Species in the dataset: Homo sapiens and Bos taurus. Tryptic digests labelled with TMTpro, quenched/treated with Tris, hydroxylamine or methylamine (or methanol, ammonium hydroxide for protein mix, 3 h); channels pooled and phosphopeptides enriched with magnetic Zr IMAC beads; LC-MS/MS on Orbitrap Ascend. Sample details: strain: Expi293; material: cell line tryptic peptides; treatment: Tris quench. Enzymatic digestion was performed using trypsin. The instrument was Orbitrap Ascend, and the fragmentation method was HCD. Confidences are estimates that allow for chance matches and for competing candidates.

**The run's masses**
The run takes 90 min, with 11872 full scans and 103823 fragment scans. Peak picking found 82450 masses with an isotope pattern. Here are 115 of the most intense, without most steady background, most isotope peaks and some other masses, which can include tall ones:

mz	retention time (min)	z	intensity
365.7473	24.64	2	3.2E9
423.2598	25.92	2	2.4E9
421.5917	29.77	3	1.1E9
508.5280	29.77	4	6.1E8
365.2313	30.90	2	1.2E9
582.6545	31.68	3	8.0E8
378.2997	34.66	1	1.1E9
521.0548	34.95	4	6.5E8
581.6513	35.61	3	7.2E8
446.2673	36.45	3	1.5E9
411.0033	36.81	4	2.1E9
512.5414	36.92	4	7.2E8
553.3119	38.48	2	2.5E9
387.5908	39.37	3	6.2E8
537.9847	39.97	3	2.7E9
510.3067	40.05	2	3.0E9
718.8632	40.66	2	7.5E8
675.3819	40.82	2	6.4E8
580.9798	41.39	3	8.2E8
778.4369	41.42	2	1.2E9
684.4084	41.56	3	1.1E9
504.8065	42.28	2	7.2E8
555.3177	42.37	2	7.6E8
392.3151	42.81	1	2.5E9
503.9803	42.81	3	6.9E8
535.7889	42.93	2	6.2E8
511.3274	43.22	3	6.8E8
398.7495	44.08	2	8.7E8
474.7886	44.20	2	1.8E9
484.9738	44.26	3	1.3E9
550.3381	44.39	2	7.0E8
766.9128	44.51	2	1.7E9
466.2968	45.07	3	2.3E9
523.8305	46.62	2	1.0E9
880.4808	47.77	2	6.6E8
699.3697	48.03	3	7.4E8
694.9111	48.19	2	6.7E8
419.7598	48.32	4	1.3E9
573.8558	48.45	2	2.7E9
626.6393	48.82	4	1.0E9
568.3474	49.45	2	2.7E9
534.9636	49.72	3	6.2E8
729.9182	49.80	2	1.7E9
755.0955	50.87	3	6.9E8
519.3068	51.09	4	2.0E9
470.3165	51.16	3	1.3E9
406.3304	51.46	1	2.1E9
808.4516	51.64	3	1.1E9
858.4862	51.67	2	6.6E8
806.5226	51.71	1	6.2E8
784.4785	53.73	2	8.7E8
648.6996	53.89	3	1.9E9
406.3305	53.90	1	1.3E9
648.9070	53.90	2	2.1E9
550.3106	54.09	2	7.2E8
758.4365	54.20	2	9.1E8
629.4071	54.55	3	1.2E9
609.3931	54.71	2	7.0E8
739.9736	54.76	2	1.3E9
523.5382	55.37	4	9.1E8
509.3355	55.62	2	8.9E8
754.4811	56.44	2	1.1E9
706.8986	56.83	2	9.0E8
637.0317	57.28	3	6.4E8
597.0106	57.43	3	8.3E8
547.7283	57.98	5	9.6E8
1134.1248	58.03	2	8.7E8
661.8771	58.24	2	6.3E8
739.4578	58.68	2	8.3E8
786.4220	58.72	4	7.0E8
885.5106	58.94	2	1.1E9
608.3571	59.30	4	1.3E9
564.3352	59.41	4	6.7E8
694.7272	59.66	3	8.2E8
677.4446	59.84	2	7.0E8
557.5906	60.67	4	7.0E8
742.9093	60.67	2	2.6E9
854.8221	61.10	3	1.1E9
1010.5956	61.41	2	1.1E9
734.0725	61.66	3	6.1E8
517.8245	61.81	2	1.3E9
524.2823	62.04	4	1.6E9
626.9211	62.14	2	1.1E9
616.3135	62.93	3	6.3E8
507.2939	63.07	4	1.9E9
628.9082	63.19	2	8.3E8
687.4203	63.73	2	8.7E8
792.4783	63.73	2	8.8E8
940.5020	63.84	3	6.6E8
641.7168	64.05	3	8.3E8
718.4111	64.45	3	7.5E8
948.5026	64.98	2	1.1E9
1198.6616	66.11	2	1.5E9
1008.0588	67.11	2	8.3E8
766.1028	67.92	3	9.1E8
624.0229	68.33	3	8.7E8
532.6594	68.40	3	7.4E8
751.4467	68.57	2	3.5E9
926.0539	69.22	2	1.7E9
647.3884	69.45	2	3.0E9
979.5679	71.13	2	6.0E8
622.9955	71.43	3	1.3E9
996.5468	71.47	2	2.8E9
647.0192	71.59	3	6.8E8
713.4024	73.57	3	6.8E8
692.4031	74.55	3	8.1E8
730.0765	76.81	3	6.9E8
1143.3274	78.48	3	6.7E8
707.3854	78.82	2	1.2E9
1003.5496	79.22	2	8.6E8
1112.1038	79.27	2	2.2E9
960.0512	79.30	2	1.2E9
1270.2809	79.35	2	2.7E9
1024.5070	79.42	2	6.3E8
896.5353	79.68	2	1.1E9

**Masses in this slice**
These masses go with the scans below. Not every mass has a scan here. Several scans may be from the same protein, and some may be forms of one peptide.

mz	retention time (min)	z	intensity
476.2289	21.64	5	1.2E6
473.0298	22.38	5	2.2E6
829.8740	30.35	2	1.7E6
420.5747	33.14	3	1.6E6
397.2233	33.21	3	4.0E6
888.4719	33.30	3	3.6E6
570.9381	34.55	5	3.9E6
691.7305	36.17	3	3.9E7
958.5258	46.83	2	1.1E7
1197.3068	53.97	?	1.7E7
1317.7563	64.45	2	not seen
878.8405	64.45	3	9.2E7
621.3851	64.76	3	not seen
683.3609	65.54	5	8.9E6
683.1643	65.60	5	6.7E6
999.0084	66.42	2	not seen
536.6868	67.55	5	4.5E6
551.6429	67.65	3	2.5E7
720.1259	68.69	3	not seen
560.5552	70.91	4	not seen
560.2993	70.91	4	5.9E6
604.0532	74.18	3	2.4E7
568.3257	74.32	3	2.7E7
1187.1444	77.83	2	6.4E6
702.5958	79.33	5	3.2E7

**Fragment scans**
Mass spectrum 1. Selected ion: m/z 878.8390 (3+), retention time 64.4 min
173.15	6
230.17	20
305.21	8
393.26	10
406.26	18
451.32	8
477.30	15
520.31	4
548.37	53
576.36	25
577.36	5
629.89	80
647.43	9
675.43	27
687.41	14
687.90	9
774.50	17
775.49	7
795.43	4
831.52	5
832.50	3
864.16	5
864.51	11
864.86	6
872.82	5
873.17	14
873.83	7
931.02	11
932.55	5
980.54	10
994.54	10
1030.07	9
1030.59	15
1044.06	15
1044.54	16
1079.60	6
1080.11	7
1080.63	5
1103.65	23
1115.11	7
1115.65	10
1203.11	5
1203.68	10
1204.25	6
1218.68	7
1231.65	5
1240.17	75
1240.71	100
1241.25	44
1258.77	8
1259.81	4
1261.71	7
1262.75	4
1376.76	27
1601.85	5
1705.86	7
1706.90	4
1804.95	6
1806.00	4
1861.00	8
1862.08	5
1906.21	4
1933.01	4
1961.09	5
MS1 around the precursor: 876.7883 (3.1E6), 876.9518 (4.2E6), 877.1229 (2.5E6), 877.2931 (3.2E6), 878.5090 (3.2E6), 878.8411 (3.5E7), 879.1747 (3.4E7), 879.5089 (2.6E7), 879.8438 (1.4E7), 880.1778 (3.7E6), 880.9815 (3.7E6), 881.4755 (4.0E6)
Identified fragments:
- y1 +K[+304.2071], 451.32
- y2 +P, 548.37
- y3 +V, 647.43
- y8, 1258.77
- y8²⁺, 629.89
- y9²⁺ +D, 687.41
- y11²⁺ +TD, 795.43
- y14 +GTI, 1861.00
- y14²⁺, 931.02
- y15²⁺ +V, 980.54
- y16²⁺ +V, 1030.07
- y17²⁺ +V, 1079.60
- b1 +[+304.2071]-T, 406.26
- b2 +A, 477.30
- b3 +V, 576.36
- b4 +V, 675.43
- b5 +V, 774.50
- b6 +G, 831.52
- b7 +T, 932.55
- b10 +ITD, 1261.71
- b11 +D, 1376.76
- b16²⁺, 994.54
- b17²⁺ +V, 1044.06
- prec-NH3³⁺, 873.17
- whole tag, 305.21
Peptide call: [+304.2071]-TAVVVGTITDDVRVQEVPK[+304.2071], very strong, 99%

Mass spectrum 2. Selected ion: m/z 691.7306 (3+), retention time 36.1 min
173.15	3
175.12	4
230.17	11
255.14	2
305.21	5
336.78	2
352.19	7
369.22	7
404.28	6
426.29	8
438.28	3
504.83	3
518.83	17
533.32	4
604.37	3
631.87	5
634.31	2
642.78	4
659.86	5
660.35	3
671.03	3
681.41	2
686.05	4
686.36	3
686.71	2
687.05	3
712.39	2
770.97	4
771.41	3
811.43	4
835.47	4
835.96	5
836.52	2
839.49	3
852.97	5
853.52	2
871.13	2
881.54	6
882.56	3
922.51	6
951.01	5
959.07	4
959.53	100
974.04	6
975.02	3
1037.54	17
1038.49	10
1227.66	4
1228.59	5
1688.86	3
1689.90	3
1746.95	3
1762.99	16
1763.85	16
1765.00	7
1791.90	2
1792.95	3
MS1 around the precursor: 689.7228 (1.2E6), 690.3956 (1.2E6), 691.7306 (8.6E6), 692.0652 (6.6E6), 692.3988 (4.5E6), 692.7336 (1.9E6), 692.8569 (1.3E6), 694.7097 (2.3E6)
Identified fragments:
- y1 +R, 175.12
- y3 +PP, 369.22
- y7, 811.43
- y9 +PE, 1037.54
- y12²⁺ +EAK[+304.2071], 835.47
- b1 +[+304.2071]-V, 404.28
- b2 +E, 533.32
- b3 +A, 604.37
- b4²⁺ +K[+304.2071], 518.83
- b6²⁺ +PE, 631.87
- b7²⁺ +V, 681.41
- b10²⁺ +QSQ, 852.97
- y2-NH3, 255.14
- y3-NH3, 352.19
- prec-NH3³⁺, 686.05
Peptide call: [+304.2071]-VEAK[+304.2071]PEVQSQPPR, very strong, 99%

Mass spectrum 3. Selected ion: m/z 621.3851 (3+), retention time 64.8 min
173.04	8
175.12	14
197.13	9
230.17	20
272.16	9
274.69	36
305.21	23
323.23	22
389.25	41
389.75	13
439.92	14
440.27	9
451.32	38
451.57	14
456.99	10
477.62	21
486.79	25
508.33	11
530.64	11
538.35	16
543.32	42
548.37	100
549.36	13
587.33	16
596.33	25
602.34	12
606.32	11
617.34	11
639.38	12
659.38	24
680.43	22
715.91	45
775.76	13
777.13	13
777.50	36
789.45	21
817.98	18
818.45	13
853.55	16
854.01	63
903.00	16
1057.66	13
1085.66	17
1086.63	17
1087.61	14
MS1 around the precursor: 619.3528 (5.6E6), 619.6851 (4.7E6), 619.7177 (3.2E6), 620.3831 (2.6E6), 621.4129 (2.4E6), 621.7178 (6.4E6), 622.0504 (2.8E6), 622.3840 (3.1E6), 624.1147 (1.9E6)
Identified fragments:
- y1 +R, 175.12
- y7, 777.50
- y7²⁺, 389.25
- b6²⁺, 486.79
- b7 +L, 1085.66
- b7²⁺, 543.32
- a7, 1057.66
- whole tag, 305.21
Peptide call: [+304.2071]-RVESPVLPPVLVPR, very weak, 25%

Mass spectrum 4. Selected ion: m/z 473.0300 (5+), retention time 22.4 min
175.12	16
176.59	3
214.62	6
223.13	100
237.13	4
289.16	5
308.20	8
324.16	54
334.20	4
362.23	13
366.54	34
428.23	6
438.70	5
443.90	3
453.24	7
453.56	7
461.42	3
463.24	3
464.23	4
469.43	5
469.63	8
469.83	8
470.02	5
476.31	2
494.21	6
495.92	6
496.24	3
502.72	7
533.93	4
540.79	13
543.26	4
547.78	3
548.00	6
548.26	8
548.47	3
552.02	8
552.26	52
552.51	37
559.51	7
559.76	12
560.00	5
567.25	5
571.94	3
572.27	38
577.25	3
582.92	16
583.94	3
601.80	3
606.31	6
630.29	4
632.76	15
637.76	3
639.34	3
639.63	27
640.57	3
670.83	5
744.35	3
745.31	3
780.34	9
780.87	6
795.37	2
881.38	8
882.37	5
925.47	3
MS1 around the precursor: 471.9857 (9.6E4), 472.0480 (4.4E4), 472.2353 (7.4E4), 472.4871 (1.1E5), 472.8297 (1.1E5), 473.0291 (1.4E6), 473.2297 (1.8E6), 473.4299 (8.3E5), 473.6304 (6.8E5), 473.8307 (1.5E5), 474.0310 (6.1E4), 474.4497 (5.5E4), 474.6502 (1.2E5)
Identified fragments:
- y1 +R, 175.12
- y3²⁺ +NR, 223.13
- y5²⁺ +SD, 324.16
- y7²⁺ +ND, 438.70
- y8²⁺ +Q, 502.72
- y9²⁺ +E, 567.25
- y10²⁺ +M, 632.76
- y15³⁺, 582.92
- b1 +[+304.2071]-G, 362.23
- b3²⁺ +PR, 308.20
- b8³⁺, 366.54
- b10³⁺ +ME, 453.24
- b11³⁺ +Q, 495.92
- b12³⁺ +N, 533.93
- b13³⁺ +D, 572.27
- b15³⁺ +SD, 639.63
- y3-NH3, 428.23
- y3-NH3²⁺, 214.62
- y4-NH3, 543.26
- y5-NH3, 630.29
- y6-NH3, 745.31
- y8-NH3²⁺, 494.21
- b8-NH3²⁺, 540.79
- b9-NH3²⁺, 606.31
- b10-NH3²⁺, 670.83
- prec-H2O⁵⁺, 469.43
- prec-NH3⁵⁺, 469.63
- prec-NH3⁵⁺ 13C, 469.83
- prec-NH3⁵⁺ 13C2, 470.02
Peptide call: [+304.2071]-GPRPGRGDMEQNDSDNRR, very strong, 99%

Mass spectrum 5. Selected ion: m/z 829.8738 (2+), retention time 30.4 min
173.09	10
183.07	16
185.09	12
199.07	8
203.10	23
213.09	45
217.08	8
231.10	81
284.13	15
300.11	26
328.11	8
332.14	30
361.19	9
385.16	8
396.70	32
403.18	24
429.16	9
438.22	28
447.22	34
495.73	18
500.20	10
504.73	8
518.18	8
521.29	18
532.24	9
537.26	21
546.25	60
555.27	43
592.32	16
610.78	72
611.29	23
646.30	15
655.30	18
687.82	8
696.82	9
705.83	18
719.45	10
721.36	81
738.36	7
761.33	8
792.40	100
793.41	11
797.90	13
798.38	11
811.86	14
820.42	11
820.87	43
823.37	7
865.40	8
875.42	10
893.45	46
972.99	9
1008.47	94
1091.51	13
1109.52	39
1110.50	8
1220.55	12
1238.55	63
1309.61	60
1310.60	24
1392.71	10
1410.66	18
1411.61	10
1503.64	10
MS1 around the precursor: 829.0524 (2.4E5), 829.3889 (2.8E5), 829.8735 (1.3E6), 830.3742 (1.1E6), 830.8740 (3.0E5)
Identified fragments:
- b2 +[+304.2071]-TD, 521.29
- b3 +A, 592.32
- b4 +E, 721.36
- b5 +A, 792.40
- b6 +T, 893.45
- b7 +D, 1008.47
- b8 +T, 1109.52
- b9 +E, 1238.55
- b10 +A, 1309.61
- b11 +T, 1410.66
- y2-H2O, 231.10
- y3-H2O, 332.14
- y4-H2O, 403.18
- b6-H2O, 875.42
- b8-H2O, 1091.51
- b9-H2O, 1220.55
- prec-H2O²⁺, 820.87
- AT internal, 173.09
Peptide call: [+304.2071]-TDAEATDTEATET, very strong, 99%

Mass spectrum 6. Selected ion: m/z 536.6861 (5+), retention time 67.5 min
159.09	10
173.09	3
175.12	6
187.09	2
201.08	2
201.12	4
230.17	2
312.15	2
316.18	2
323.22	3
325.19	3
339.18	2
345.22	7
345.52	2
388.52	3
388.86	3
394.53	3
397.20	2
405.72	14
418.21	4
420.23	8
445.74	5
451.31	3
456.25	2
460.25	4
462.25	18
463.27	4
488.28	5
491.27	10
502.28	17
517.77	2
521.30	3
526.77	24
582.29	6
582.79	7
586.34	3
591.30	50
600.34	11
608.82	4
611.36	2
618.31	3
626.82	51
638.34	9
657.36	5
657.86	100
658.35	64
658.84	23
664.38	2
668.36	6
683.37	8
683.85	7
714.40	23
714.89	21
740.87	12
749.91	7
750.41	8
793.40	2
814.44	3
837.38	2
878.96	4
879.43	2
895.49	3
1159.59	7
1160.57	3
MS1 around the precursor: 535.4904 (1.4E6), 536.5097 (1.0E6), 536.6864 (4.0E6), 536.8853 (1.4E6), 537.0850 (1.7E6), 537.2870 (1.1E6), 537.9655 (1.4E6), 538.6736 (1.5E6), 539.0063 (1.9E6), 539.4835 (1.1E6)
Identified fragments:
- y1 +R, 175.12
- y3 +VA, 345.22
- y4 +D, 460.25
- y7²⁺ +GHR, 405.72
- y8²⁺ +L, 462.25
- y9²⁺ +E, 526.77
- y10²⁺ +E, 591.30
- y10³⁺, 394.53
- y11²⁺ +A, 626.82
- y11³⁺, 418.21
- y12²⁺ +L, 683.37
- y13²⁺ +D, 740.87
- y16²⁺ +LPV, 895.49
- y18³⁺ +GR, 668.36
- b1 +[+304.2071]-D, 420.23
- b2 +A, 491.27
- b5²⁺ +WGR, 445.74
- b6²⁺ +L, 502.28
- b8²⁺ +PV, 600.34
- b9²⁺ +D, 657.86
- b10²⁺ +L, 714.40
- b11²⁺ +A, 749.91
- b12²⁺ +E, 814.44
- b13²⁺ +E, 878.96
- y7-NH3, 793.40
- y7-NH3²⁺, 397.20
- y9-H2O²⁺, 517.77
- y10-H2O²⁺, 582.29
- y10-NH3²⁺, 582.79
- y11-NH3²⁺, 618.31
- b18-NH3²⁺, 1159.59
- a2, 463.27
- PVD internal, 312.15
- imm(W), 159.09
Peptide call: [+304.2071]-DAWGRLPVDLAEELGHRDVAR, very strong, 99%

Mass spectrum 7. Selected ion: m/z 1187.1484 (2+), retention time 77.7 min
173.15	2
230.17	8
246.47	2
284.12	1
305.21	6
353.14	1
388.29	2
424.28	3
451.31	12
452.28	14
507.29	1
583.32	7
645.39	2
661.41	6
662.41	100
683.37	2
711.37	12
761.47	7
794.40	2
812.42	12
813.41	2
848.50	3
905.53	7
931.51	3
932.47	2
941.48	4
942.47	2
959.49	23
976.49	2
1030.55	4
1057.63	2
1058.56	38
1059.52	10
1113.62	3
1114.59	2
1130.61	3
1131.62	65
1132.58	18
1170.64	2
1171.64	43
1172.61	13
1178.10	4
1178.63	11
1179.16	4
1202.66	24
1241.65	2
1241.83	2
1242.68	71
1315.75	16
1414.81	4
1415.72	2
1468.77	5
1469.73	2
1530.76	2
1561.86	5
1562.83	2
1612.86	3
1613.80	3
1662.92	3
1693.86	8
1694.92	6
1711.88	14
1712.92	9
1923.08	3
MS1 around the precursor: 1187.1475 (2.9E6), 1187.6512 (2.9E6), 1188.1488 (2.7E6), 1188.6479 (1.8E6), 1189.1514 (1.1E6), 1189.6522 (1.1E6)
Identified fragments:
- y1 +K[+304.2071], 451.31
- y3 +PN, 662.41
- y4 +V, 761.47
- y5 +S, 848.50
- y6 +G, 905.53
- y8 +PE, 1131.62
- y9 +A, 1202.66
- y10 +L, 1315.75
- y11 +V, 1414.81
- y12 +F, 1561.86
- y13 +T, 1662.92
- b1 +[+304.2071]-F, 452.28
- b2 +M, 583.32
- b3 +Q, 711.37
- b4 +T, 812.42
- b5 +F, 959.49
- b6 +V, 1058.56
- b7 +L, 1171.64
- b8 +A, 1242.68
- b10 +PE, 1468.77
- b13 +GSV, 1711.88
- y3-NH3, 645.39
- y8-H2O, 1113.62
- y8-NH3, 1114.59
- b4-H2O, 794.40
- b5-H2O, 941.48
- b5-NH3, 942.47
- b13-H2O, 1693.86
- a1, 424.28
- prec-NH3²⁺, 1178.63
- PEG internal, 284.12
- whole tag, 305.21
Peptide call: [+304.2071]-FMQTFVLAPEGSVPNK[+304.2071], very strong, 99%

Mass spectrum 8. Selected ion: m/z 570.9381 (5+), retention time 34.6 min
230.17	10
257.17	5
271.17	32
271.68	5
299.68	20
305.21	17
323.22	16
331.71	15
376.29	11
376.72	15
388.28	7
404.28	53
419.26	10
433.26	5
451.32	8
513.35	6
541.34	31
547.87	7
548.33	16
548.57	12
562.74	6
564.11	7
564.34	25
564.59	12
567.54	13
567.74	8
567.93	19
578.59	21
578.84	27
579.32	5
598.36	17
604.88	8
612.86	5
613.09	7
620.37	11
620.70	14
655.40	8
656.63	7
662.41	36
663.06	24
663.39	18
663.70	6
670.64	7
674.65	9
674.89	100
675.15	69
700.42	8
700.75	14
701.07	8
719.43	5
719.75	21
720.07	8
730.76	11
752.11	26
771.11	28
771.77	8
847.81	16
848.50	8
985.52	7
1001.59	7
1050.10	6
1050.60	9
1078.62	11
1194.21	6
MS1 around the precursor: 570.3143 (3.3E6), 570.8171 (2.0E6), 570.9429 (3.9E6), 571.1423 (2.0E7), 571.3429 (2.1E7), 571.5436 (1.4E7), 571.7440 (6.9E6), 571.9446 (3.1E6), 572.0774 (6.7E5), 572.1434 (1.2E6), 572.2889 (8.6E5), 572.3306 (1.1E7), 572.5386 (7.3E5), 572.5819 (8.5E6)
Identified fragments: -
Peptide call: no peptide assigned

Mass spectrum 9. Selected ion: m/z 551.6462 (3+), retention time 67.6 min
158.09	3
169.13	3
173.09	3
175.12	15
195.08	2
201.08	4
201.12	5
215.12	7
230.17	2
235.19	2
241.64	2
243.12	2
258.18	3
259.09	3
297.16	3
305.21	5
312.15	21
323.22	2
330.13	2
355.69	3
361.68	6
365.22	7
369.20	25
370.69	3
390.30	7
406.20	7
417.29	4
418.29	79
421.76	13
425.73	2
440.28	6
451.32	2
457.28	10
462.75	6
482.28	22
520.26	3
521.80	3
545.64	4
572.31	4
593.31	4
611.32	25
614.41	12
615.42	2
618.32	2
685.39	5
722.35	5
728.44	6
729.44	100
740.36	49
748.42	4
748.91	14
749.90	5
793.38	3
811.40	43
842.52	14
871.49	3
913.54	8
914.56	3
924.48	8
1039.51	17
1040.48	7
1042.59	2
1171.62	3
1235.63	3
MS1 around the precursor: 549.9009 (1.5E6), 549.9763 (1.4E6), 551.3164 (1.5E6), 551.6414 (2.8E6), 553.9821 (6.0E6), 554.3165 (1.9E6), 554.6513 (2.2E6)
Identified fragments:
- y1 +R, 175.12
- y3 +GH, 369.20
- y4 +L, 482.28
- y4²⁺, 241.64
- y5 +E, 611.32
- y6 +E, 740.36
- y6²⁺, 370.69
- y7 +A, 811.40
- y7²⁺, 406.20
- y8 +L, 924.48
- y8²⁺, 462.75
- y9 +D, 1039.51
- y9²⁺, 520.26
- y11 +PV, 1235.63
- b1 +[+304.2071]-L, 418.29
- b4 +PVD, 729.44
- b5 +L, 842.52
- y1-NH3, 158.09
- y5-H2O, 593.31
- y5-H2O²⁺, 297.16
- y6-H2O, 722.35
- y6-H2O²⁺, 361.68
- a1, 390.30
- prec-H2O³⁺, 545.64
- GH internal, 195.08
- EE internal, 259.09
- PVD internal, 312.15
- whole tag, 305.21
Peptide call: [+304.2071]-LPVDLAEELGHR, very strong, 99%

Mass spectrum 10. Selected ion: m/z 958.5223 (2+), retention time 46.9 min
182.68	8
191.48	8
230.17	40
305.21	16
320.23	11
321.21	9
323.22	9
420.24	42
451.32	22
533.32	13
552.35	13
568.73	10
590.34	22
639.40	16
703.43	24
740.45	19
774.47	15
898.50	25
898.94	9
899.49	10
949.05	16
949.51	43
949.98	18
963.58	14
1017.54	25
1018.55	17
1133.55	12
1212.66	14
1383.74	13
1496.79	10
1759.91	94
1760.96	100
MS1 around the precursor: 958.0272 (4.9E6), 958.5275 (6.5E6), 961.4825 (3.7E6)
Identified fragments:
- y1 +K[+304.2071], 451.32
- y3 +ST, 639.40
- y4 +T, 740.45
- y6 +SA, 898.50
- y9 +AQD, 1212.66
- b1 +[+304.2071]-D, 420.24
- b2 +L, 533.32
- b3 +G, 590.34
- b4 +L, 703.43
- b5 +A, 774.47
- b7 +QD, 1017.54
- prec-NH3²⁺, 949.51
Peptide call: [+304.2071]-DLGLAQDSATSTK[+304.2071] at M+1, strong, 85%

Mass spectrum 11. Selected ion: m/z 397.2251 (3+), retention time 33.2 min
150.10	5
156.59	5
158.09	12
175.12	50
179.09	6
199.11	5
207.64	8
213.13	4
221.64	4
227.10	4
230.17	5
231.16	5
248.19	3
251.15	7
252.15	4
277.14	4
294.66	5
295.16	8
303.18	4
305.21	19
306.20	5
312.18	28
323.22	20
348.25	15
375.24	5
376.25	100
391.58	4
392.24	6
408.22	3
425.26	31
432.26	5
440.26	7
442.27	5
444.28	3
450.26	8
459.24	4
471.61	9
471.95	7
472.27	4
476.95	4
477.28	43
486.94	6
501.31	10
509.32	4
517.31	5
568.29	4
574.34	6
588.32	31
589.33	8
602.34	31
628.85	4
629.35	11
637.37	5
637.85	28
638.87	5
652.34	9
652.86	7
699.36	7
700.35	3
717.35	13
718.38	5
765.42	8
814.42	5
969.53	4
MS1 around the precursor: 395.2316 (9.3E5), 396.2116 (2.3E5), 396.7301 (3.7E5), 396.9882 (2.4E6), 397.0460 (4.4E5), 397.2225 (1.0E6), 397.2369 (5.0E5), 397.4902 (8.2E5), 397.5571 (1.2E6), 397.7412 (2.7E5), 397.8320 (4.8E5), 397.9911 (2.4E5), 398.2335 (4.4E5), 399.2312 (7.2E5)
Identified fragments:
- y1 +R, 175.12
- y2 +H, 312.18
- y2²⁺, 156.59
- y3 +L, 425.26
- y3²⁺, 213.13
- y4 +Y, 588.32
- y4²⁺, 294.66
- y5 +E, 717.35
- y6 +P, 814.42
- b1 +[+304.2071]-A, 376.25
- b3 +PE, 602.34
- b4 +Y, 765.42
- y1-NH3, 158.09
- y5-H2O, 699.36
- y5-NH3, 700.35
- a1, 348.25
- a3, 574.34
- PE-CO internal, 199.11
- PE internal, 227.10
- LH internal, 251.15
- whole tag, 305.21
Peptide call: [+304.2071]-APEYLHR, very strong, 99%

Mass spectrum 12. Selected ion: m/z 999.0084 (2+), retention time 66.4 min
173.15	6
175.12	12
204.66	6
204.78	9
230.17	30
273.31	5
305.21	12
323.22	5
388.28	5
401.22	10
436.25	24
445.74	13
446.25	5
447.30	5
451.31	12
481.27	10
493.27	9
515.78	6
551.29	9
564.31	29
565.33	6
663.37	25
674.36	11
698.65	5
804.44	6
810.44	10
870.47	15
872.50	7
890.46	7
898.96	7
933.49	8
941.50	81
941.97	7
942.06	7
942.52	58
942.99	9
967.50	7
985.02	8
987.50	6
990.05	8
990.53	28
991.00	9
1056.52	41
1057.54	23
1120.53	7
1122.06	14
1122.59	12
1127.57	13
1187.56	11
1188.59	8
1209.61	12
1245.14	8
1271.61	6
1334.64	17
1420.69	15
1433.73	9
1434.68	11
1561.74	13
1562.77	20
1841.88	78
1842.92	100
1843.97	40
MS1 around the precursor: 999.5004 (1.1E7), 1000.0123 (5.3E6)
Identified fragments:
- y1 +R, 175.12
- y8, 674.36
- y10 +PV, 870.47
- y13 +MDA, 1187.56
- y14 +F, 1334.64
- y15 +V, 1433.73
- b1 +[+304.2071]-M, 436.25
- b2 +G, 493.27
- b3 +A, 564.31
- b5 +VF, 810.44
- b6 +M, 941.50
- b7 +D, 1056.52
- b8 +A, 1127.57
- whole tag, 305.21
Peptide call: [+304.2071]-MGAVFMDAPVSGGVGAAR, very strong, 99%

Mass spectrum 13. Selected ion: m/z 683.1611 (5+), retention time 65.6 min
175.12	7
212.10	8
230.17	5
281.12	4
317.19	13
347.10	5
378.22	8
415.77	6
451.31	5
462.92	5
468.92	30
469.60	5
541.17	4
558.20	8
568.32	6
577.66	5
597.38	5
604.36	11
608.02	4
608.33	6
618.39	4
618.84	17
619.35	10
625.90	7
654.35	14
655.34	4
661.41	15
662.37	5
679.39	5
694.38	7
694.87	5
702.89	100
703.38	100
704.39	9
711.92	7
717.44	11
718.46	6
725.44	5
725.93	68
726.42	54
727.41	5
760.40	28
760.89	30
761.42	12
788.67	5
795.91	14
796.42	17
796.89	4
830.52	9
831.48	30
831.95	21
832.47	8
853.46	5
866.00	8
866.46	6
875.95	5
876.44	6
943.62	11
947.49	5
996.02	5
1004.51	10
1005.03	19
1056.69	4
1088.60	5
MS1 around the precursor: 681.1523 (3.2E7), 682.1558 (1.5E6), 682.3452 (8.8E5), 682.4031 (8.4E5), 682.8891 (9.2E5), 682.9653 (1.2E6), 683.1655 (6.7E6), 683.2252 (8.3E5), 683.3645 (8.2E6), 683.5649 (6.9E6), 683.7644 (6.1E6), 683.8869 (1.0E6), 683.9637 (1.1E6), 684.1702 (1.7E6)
Identified fragments:
- y1 +R, 175.12
- y3 +AA, 317.19
- y10²⁺, 568.32
- y11²⁺ +T, 618.84
- y12²⁺ +A, 654.35
- y13²⁺ +P, 702.89
- y13³⁺, 468.92
- y14²⁺ +D, 760.40
- y15²⁺ +A, 795.91
- y16²⁺ +C[+57.0215], 875.95
- b3 +[+304.2071]-VAE, 604.36
- b4 +L, 717.44
- b5 +L, 830.52
- b6 +L, 943.62
- b7 +L, 1056.69
- b8²⁺ +H, 597.38
- b9²⁺ +G, 625.90
- b10²⁺ +A, 661.41
- b11²⁺ +E, 725.93
- b13²⁺ +PN, 831.48
- b16²⁺ +C[+57.0215]AD, 1004.51
- y13-NH3²⁺, 694.38
- b16-NH3²⁺, 996.02
- PN internal, 212.10
- PNC[+57.0215]AD internal, 558.20
- y15²⁺ 13C, 796.42
Peptide call: [+304.2071]-VAELLLLHGAEPNC[+57.0215]ADPATLTRPVHDAAR, very strong, 99%

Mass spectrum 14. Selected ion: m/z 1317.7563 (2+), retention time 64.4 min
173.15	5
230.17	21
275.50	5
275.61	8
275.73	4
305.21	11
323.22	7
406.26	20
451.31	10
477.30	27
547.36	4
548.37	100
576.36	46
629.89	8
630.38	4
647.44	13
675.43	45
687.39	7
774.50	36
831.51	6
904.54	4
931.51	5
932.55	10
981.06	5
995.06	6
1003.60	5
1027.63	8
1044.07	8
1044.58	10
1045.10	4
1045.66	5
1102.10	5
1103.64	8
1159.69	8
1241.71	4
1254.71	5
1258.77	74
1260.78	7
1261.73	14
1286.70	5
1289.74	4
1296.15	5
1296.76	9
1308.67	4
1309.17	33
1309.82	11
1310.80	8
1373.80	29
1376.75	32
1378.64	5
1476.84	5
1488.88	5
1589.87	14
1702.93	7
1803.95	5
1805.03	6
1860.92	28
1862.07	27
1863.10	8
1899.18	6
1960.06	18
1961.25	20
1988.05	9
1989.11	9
The same neutral mass as scan 1, at another charge and at about the same time. Shared peaks include scan 1's b7, b10, b11, b17²⁺, y1, y2, y3 and y8.
Identified fragments:
- y1 +K[+304.2071], 451.31
- y2 +P, 548.37
- y3 +V, 647.44
- y5 +QE, 904.54
- y6 +V, 1003.60
- y7 +R, 1159.69
- y8 +V, 1258.77
- y9 +D, 1373.80
- y9²⁺, 687.39
- y11 +TD, 1589.87
- y12 +I, 1702.93
- y15 +VGT, 1960.06
- b1 +[+304.2071]-T, 406.26
- b2 +A, 477.30
- b3 +V, 576.36
- b4 +V, 675.43
- b5 +V, 774.50
- b6 +G, 831.51
- b7 +T, 932.55
- b8 +I, 1045.66
- b10 +TD, 1261.73
- b11 +D, 1376.75
- b16, 1988.05
- b17²⁺ +V, 1044.07
- b8-H2O, 1027.63
Peptide call: [+304.2071]-TAVVVGTITDDVRVQEVPK[+304.2071], very strong, 99%

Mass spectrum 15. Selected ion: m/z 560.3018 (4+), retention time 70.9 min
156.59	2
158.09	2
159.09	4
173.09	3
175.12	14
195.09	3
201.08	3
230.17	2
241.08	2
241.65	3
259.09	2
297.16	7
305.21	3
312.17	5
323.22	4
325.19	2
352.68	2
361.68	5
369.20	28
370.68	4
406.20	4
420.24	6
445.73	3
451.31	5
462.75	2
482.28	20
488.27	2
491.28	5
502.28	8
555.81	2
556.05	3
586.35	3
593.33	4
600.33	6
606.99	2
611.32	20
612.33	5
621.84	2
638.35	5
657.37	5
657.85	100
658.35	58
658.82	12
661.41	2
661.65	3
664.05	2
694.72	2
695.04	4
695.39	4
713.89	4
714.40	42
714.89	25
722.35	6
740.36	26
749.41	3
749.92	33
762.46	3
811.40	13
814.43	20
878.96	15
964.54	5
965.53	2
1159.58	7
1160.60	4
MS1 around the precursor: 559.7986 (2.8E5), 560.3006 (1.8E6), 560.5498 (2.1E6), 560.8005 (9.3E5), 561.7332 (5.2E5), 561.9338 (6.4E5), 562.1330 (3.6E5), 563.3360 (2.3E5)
Relative to scan 6, the neutral mass is about 441.22 Da lighter. The peaks in common include scan 6's b6²⁺, b8²⁺, b9²⁺, b10²⁺, b11²⁺, b12²⁺, b13²⁺ and y1. Moved by the same mass, divided by the ion's charge: scan 6's y8²⁺ to 241.65 (y4²⁺ here), y10²⁺ to 370.68 (y6²⁺ here), y11²⁺ to 406.20 (y7²⁺ here).
Identified fragments:
- y1 +R, 175.12
- y2 +H, 312.17
- y2²⁺, 156.59
- y3 +G, 369.20
- y4 +L, 482.28
- y4²⁺, 241.65
- y5 +E, 611.32
- y6 +E, 740.36
- y6²⁺, 370.68
- y7 +A, 811.40
- y7²⁺, 406.20
- y8²⁺ +L, 462.75
- y16³⁺, 606.99
- b1 +[+304.2071]-D, 420.24
- b2 +A, 491.28
- b5²⁺ +WGR, 445.73
- b6²⁺ +L, 502.28
- b8²⁺ +PV, 600.33
- b9²⁺ +D, 657.85
- b10²⁺ +L, 714.40
- b11²⁺ +A, 749.92
- b12²⁺ +E, 814.43
- b13²⁺ +E, 878.96
- y1-NH3, 158.09
- y5-H2O²⁺, 297.16
- y6-H2O, 722.35
- y6-H2O²⁺, 361.68
- prec-H2O⁴⁺, 555.81
- prec-NH3⁴⁺, 556.05
- AE-CO internal, 173.09
- GH internal, 195.09
- AE internal, 201.08
- EE-H2O internal, 241.08
- EE internal, 259.09
- imm(W), 159.09
- whole tag, 305.21
Peptide call: [+304.2071]-DAWGRLPVDLAEELGHR, very strong, 99%

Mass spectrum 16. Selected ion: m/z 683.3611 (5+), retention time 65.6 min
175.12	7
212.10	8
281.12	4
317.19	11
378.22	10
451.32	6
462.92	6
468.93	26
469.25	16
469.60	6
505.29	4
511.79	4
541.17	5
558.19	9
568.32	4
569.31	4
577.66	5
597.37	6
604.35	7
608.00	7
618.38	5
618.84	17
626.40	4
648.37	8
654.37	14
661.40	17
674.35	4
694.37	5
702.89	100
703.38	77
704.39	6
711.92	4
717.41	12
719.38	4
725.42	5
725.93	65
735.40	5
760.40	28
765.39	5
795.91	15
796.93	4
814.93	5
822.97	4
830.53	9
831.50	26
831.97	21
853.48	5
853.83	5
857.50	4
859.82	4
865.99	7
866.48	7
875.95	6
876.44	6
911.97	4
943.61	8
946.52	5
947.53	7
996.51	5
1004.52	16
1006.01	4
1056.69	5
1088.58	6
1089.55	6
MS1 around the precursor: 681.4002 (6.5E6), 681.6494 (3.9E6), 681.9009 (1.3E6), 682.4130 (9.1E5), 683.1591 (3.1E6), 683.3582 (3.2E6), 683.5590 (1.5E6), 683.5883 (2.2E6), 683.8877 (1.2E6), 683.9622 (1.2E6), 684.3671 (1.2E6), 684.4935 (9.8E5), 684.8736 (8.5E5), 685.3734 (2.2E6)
Identified fragments:
- y1 +R, 175.12
- y3 +AA, 317.19
- y7, 765.39
- y9²⁺ +TR, 511.79
- y10²⁺ +L, 568.32
- y11²⁺ +T, 618.84
- y12²⁺ +A, 654.37
- y13²⁺ +P, 702.89
- y13³⁺, 468.93
- y14²⁺ +D, 760.40
- y15²⁺ +A, 795.91
- y16²⁺ +C[+57.0215], 875.95
- b3 +[+304.2071]-VAE, 604.35
- b5 +LL, 830.53
- b6 +L, 943.61
- b7 +L, 1056.69
- b8²⁺ +H, 597.37
- b10²⁺ +GA, 661.40
- b11²⁺ +E, 725.93
- b13²⁺ +PN, 831.50
- b16²⁺ +C[+57.0215]AD, 1004.52
- b18²⁺ +PA, 1088.58
- y13-NH3²⁺, 694.37
- b13-NH3²⁺, 822.97
- PN internal, 212.10
- PNC[+57.0215]AD internal, 558.19
Peptide call: [+304.2071]-VAELLLLHGAEPNC[+57.0215]ADPATLTRPVHDAAR at M+1, strong, 95%

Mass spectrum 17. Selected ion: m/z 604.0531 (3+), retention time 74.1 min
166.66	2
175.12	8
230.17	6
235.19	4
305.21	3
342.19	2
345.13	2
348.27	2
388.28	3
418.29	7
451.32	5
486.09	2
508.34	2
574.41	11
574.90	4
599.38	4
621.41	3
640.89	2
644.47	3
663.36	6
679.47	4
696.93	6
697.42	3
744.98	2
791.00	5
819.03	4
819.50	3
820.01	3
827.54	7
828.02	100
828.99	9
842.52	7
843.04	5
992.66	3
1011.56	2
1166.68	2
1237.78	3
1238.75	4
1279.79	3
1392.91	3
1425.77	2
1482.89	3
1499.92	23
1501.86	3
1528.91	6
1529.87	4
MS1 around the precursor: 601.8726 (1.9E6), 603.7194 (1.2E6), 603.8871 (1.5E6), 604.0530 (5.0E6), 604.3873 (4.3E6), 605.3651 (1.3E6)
Identified fragments:
- y1 +R, 175.12
- y5, 663.36
- y7 +AK[+304.2071], 1166.68
- y8 +I, 1279.79
- y9²⁺ +L, 696.93
- b1 +[+304.2071]-I, 418.29
- b3 +LI, 644.47
- b5²⁺ +AK[+304.2071], 574.41
- b7²⁺ +PI, 679.47
- b8²⁺ +M, 744.98
- whole tag, 305.21
Peptide call: [+304.2071]-ILIAK[+304.2071]PIMFR, very strong, 99%

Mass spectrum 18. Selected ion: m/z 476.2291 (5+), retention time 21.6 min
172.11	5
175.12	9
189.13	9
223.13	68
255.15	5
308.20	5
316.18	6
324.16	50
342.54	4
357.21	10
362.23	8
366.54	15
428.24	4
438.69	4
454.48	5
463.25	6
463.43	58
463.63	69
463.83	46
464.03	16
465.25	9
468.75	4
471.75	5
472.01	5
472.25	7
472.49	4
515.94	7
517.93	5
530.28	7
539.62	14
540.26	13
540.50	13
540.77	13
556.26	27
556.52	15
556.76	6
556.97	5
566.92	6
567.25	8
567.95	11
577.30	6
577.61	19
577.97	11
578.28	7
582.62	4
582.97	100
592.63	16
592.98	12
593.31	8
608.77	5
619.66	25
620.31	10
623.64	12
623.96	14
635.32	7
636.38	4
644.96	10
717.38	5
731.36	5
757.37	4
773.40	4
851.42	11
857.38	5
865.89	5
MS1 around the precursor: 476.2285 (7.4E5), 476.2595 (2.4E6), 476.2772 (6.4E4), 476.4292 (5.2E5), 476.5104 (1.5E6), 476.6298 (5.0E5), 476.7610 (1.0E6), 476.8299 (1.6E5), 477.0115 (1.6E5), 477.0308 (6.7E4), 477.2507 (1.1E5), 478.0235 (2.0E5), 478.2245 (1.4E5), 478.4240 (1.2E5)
Compared with scan 4, the neutral mass is about 16.00 Da heavier. Recurring here: that scan's b1, b3²⁺, b8³⁺, y1, y3²⁺, y5²⁺, y7²⁺ and y9²⁺. Shifted by that mass, divided by the ion's charge: scan 4's b13³⁺ to 577.61, b15³⁺ to 644.96.
Identified fragments:
- y1 +R, 175.12
- y3²⁺ +NR, 223.13
- y5²⁺ +SD, 324.16
- y7²⁺ +ND, 438.69
- y9²⁺ +EQ, 567.25
- b1 +[+304.2071]-G, 362.23
- b3²⁺ +PR, 308.20
- b8³⁺, 366.54
- b13²⁺, 865.89
- b13³⁺, 577.61
- b15³⁺ +SD, 644.96
- y3-NH3, 428.24
- prec-CH4SO⁵⁺, 463.43
- prec-CH4SO⁵⁺ 13C, 463.63
- prec-CH4SO⁵⁺ 13C2, 463.83
- prec-CH4SO⁵⁺ 13C3, 464.03
Peptide call: [+304.2071]-GPRPGRGDM[+15.9949]EQNDSDNRR, strong, 90%

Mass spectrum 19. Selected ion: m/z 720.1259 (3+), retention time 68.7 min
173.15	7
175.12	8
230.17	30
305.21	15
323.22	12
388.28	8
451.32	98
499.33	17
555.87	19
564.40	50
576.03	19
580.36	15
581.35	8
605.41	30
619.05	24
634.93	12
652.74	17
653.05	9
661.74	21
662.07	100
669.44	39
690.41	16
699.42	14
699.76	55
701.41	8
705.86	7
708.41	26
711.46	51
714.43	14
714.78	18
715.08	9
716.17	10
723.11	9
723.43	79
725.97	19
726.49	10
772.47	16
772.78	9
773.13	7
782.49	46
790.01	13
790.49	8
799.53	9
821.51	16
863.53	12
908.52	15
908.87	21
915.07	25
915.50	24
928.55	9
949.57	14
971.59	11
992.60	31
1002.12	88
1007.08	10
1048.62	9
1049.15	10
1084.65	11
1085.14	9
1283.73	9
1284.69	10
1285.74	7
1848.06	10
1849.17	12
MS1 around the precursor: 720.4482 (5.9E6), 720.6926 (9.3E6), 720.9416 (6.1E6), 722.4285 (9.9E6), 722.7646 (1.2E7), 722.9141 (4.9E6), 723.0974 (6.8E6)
Identified fragments:
- y1 +K[+304.2071], 451.32
- y2 +E, 580.36
- y3 +Q, 708.41
- y4 +L, 821.51
- y5 +Q, 949.57
- y6 +V, 1048.62
- y7²⁺ +L, 581.35
- b3²⁺ +[+304.2071]-K[+304.2071]LF, 499.33
- b4²⁺ +L, 555.87
- b5²⁺ +V, 605.41
- b6²⁺ +Q, 669.44
- b7²⁺ +L, 725.97
- b8²⁺ +Q, 790.01
- y3-H2O, 690.41
- whole tag, 305.21
Peptide call: [+304.2071]-K[+304.2071]LFLVQLQEK[+304.2071], very strong, 99%

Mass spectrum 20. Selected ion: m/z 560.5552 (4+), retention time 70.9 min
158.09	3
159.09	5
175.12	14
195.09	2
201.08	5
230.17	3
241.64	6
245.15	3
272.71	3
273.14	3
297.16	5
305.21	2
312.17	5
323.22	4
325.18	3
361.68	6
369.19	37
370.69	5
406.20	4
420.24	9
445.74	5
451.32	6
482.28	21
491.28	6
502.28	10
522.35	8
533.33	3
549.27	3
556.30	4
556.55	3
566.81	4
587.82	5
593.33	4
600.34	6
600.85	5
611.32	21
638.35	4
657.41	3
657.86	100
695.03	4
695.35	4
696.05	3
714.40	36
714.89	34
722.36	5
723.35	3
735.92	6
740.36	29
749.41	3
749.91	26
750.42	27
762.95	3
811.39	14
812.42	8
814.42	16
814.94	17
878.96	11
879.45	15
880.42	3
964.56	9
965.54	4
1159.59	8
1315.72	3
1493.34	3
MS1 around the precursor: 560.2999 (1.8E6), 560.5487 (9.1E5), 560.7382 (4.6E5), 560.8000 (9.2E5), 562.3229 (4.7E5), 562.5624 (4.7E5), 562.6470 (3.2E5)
Identified fragments:
- y1 +R, 175.12
- y2 +H, 312.17
- y3 +G, 369.19
- y4 +L, 482.28
- y4²⁺, 241.64
- y5 +E, 611.32
- y6 +E, 740.36
- y6²⁺, 370.69
- y7 +A, 811.39
- y7²⁺, 406.20
- b1 +[+304.2071]-D, 420.24
- b2 +A, 491.28
- b5²⁺ +WGR, 445.74
- b6²⁺ +L, 502.28
- b8²⁺ +PV, 600.34
- b9²⁺ +D, 657.86
- b10²⁺ +L, 714.40
- b11²⁺ +A, 749.91
- b12²⁺ +E, 814.42
- b13²⁺ +E, 878.96
- y1-NH3, 158.09
- y5-H2O²⁺, 297.16
- y6-H2O, 722.36
- y6-NH3, 723.35
- y6-H2O²⁺, 361.68
- GH internal, 195.09
- AE internal, 201.08
- imm(W), 159.09
- b11²⁺ 13C, 750.42
Peptide call: [+304.2071]-DAWGRLPVDLAEELGHR at M+1, strong, 90%

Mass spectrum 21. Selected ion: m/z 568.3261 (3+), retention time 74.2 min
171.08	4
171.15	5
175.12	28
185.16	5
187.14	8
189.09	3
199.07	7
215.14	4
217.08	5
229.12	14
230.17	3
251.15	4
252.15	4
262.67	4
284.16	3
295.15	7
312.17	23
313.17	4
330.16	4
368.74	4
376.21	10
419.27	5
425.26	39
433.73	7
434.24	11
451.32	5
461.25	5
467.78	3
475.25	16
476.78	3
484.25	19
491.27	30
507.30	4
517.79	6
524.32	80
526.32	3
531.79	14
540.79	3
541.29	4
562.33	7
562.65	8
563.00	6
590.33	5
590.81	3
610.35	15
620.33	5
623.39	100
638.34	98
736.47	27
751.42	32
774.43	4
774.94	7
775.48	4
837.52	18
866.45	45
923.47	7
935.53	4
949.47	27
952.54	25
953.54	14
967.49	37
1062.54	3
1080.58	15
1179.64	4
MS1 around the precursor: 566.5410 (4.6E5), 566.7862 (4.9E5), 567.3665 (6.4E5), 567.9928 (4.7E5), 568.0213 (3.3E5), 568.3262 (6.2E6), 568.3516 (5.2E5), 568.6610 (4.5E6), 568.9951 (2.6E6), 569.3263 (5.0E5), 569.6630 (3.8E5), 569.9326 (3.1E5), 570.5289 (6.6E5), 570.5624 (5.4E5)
Identified fragments:
- y1 +R, 175.12
- y2 +H, 312.17
- y3 +L, 425.26
- y4 +V, 524.32
- y4²⁺, 262.67
- y5 +V, 623.39
- y6 +L, 736.47
- y6²⁺, 368.74
- y7 +T, 837.52
- y7²⁺, 419.27
- y8 +D, 952.54
- y8²⁺, 476.78
- b2 +[+304.2071]-EG, 491.27
- b3 +F, 638.34
- b4 +L, 751.42
- b5 +D, 866.45
- b6 +T, 967.49
- b7 +L, 1080.58
- b8 +V, 1179.64
- y2-NH3, 295.15
- y4-NH3, 507.30
- y8-NH3, 935.53
- y8-H2O²⁺, 467.78
- b3-H2O, 620.33
- b6-H2O, 949.47
- a3, 610.35
- prec-H2O³⁺, 562.33
- prec-NH3³⁺, 562.65
- TL-CO internal, 187.14
- DT-CO internal, 189.09
- DT-H2O internal, 199.07
- TL internal, 215.14
- DT internal, 217.08
- LD internal, 229.12
- LH internal, 251.15
- LDT internal, 330.16
Peptide call: [+304.2071]-EGFLDTLVVLHR, very strong, 99%

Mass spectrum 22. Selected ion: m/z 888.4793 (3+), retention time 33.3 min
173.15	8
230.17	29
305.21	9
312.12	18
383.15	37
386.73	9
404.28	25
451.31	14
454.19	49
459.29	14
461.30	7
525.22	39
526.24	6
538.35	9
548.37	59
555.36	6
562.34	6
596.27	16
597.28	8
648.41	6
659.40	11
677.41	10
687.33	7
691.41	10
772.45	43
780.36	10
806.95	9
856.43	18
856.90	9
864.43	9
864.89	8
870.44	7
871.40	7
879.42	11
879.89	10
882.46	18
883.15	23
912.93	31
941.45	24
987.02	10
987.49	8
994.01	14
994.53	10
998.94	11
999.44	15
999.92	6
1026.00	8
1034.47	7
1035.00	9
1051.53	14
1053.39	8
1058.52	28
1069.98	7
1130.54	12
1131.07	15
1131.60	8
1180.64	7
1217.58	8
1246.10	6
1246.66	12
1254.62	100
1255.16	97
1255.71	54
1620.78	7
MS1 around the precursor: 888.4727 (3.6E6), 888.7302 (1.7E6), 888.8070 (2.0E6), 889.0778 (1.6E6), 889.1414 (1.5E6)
Identified fragments:
- y1 +K[+304.2071], 451.31
- y2 +P, 548.37
- y3 +E, 677.41
- y4²⁺ +K[+304.2071], 555.36
- y7²⁺ +SNA, 691.41
- y10²⁺ +SGS, 806.95
- y14²⁺, 987.02
- b1 +[+304.2071]-V, 404.28
- b2 +G, 461.30
- b8, 1051.53
- b15²⁺, 994.01
- b16²⁺ +E, 1058.52
- y3-H2O, 659.40
- prec-H2O³⁺, 882.46
- whole tag, 305.21
Peptide call: [+304.2071]-VGTESGSESGSSNAK[+304.2071]EPK[+304.2071], strong, 90%

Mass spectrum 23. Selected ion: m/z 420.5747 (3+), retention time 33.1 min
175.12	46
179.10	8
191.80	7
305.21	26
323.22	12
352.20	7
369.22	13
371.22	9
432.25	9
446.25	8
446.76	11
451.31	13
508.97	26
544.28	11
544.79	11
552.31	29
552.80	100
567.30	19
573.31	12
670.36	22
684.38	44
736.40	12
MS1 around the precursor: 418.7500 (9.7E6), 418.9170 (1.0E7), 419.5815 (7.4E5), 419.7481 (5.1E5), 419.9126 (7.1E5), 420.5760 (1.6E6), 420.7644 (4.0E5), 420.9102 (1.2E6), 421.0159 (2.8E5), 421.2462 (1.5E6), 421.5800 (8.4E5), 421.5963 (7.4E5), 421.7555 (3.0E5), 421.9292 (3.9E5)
Identified fragments:
- y1 +R, 175.12
- y3 +PP, 369.22
- y5 +GF, 573.31
- y6 +P, 670.36
- b5²⁺, 446.25
- y3-NH3, 352.20
- whole tag, 305.21
Peptide call: [+304.2071]-ERPGFPPR, moderate, 80%

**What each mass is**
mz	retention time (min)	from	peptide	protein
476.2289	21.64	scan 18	[+304.2071]-GPRPGRGDM[+15.9949]EQNDSDNRR	G3BP2
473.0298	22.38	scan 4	[+304.2071]-GPRPGRGDMEQNDSDNRR	G3BP2
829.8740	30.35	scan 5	[+304.2071]-TDAEATDTEATET	MRPS16
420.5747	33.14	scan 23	[+304.2071]-ERPGFPPR (uncertain)	G3BP2, if the peptide is right
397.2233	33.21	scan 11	[+304.2071]-APEYLHR	G3BP2
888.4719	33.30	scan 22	[+304.2071]-VGTESGSESGSSNAK[+304.2071]EPK[+304.2071]	MRPS28
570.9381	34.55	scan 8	unassigned	-
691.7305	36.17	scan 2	[+304.2071]-VEAK[+304.2071]PEVQSQPPR	G3BP2
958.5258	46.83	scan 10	[+304.2071]-DLGLAQDSATSTK[+304.2071] at M+1	HIBADH
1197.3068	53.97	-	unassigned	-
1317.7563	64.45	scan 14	[+304.2071]-TAVVVGTITDDVRVQEVPK[+304.2071]	RPL18
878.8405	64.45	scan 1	[+304.2071]-TAVVVGTITDDVRVQEVPK[+304.2071]	RPL18
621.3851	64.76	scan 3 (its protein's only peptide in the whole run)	[+304.2071]-RVESPVLPPVLVPR (only a guess)	SMAD5 (or a close relative), if the peptide is right (rests on one peptide)
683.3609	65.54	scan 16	[+304.2071]-VAELLLLHGAEPNC[+57.0215]ADPATLTRPVHDAAR at M+1	CDKN2A (or a close relative)
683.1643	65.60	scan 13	[+304.2071]-VAELLLLHGAEPNC[+57.0215]ADPATLTRPVHDAAR	CDKN2A (or a close relative)
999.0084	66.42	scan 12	[+304.2071]-MGAVFMDAPVSGGVGAAR	HIBADH
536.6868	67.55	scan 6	[+304.2071]-DAWGRLPVDLAEELGHRDVAR	CDKN2A
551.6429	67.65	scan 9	[+304.2071]-LPVDLAEELGHR	CDKN2A
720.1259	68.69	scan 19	[+304.2071]-K[+304.2071]LFLVQLQEK[+304.2071]	NUDT21
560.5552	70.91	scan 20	[+304.2071]-DAWGRLPVDLAEELGHR at M+1	CDKN2A
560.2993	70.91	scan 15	[+304.2071]-DAWGRLPVDLAEELGHR	CDKN2A
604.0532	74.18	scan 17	[+304.2071]-ILIAK[+304.2071]PIMFR	G3BP2
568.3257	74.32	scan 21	[+304.2071]-EGFLDTLVVLHR	CDKN2A (or a close relative)
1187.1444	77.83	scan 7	[+304.2071]-FMQTFVLAPEGSVPNK[+304.2071]	G3BP2
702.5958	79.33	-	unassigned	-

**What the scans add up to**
- Scans 2, 4, 7, 11, 17 and 18: 5 peptides of Ras GTPase-activating protein-binding protein 2 (G3BP2, Q9UN86). These scans cover residues 26-32, 108-123, 278-290, 306-323 and 388-397 of its 482 residues. Scan 23 may belong here too.
- Scans 6, 9, 13, 15, 16, 20 and 21: 5 peptides of Cyclin-dependent kinase inhibitor 2A (CDKN2A, P42771). These scans cover residues 59-99 and 108-128 of its 156 residues. 2 of the peptides could also come from a close relative.
- Scans 10 and 12: 2 peptides of 3-hydroxyisobutyrate dehydrogenase, mitochondrial (HIBADH, P31937). These scans cover residues 150-167 and 285-297 of its 336 residues.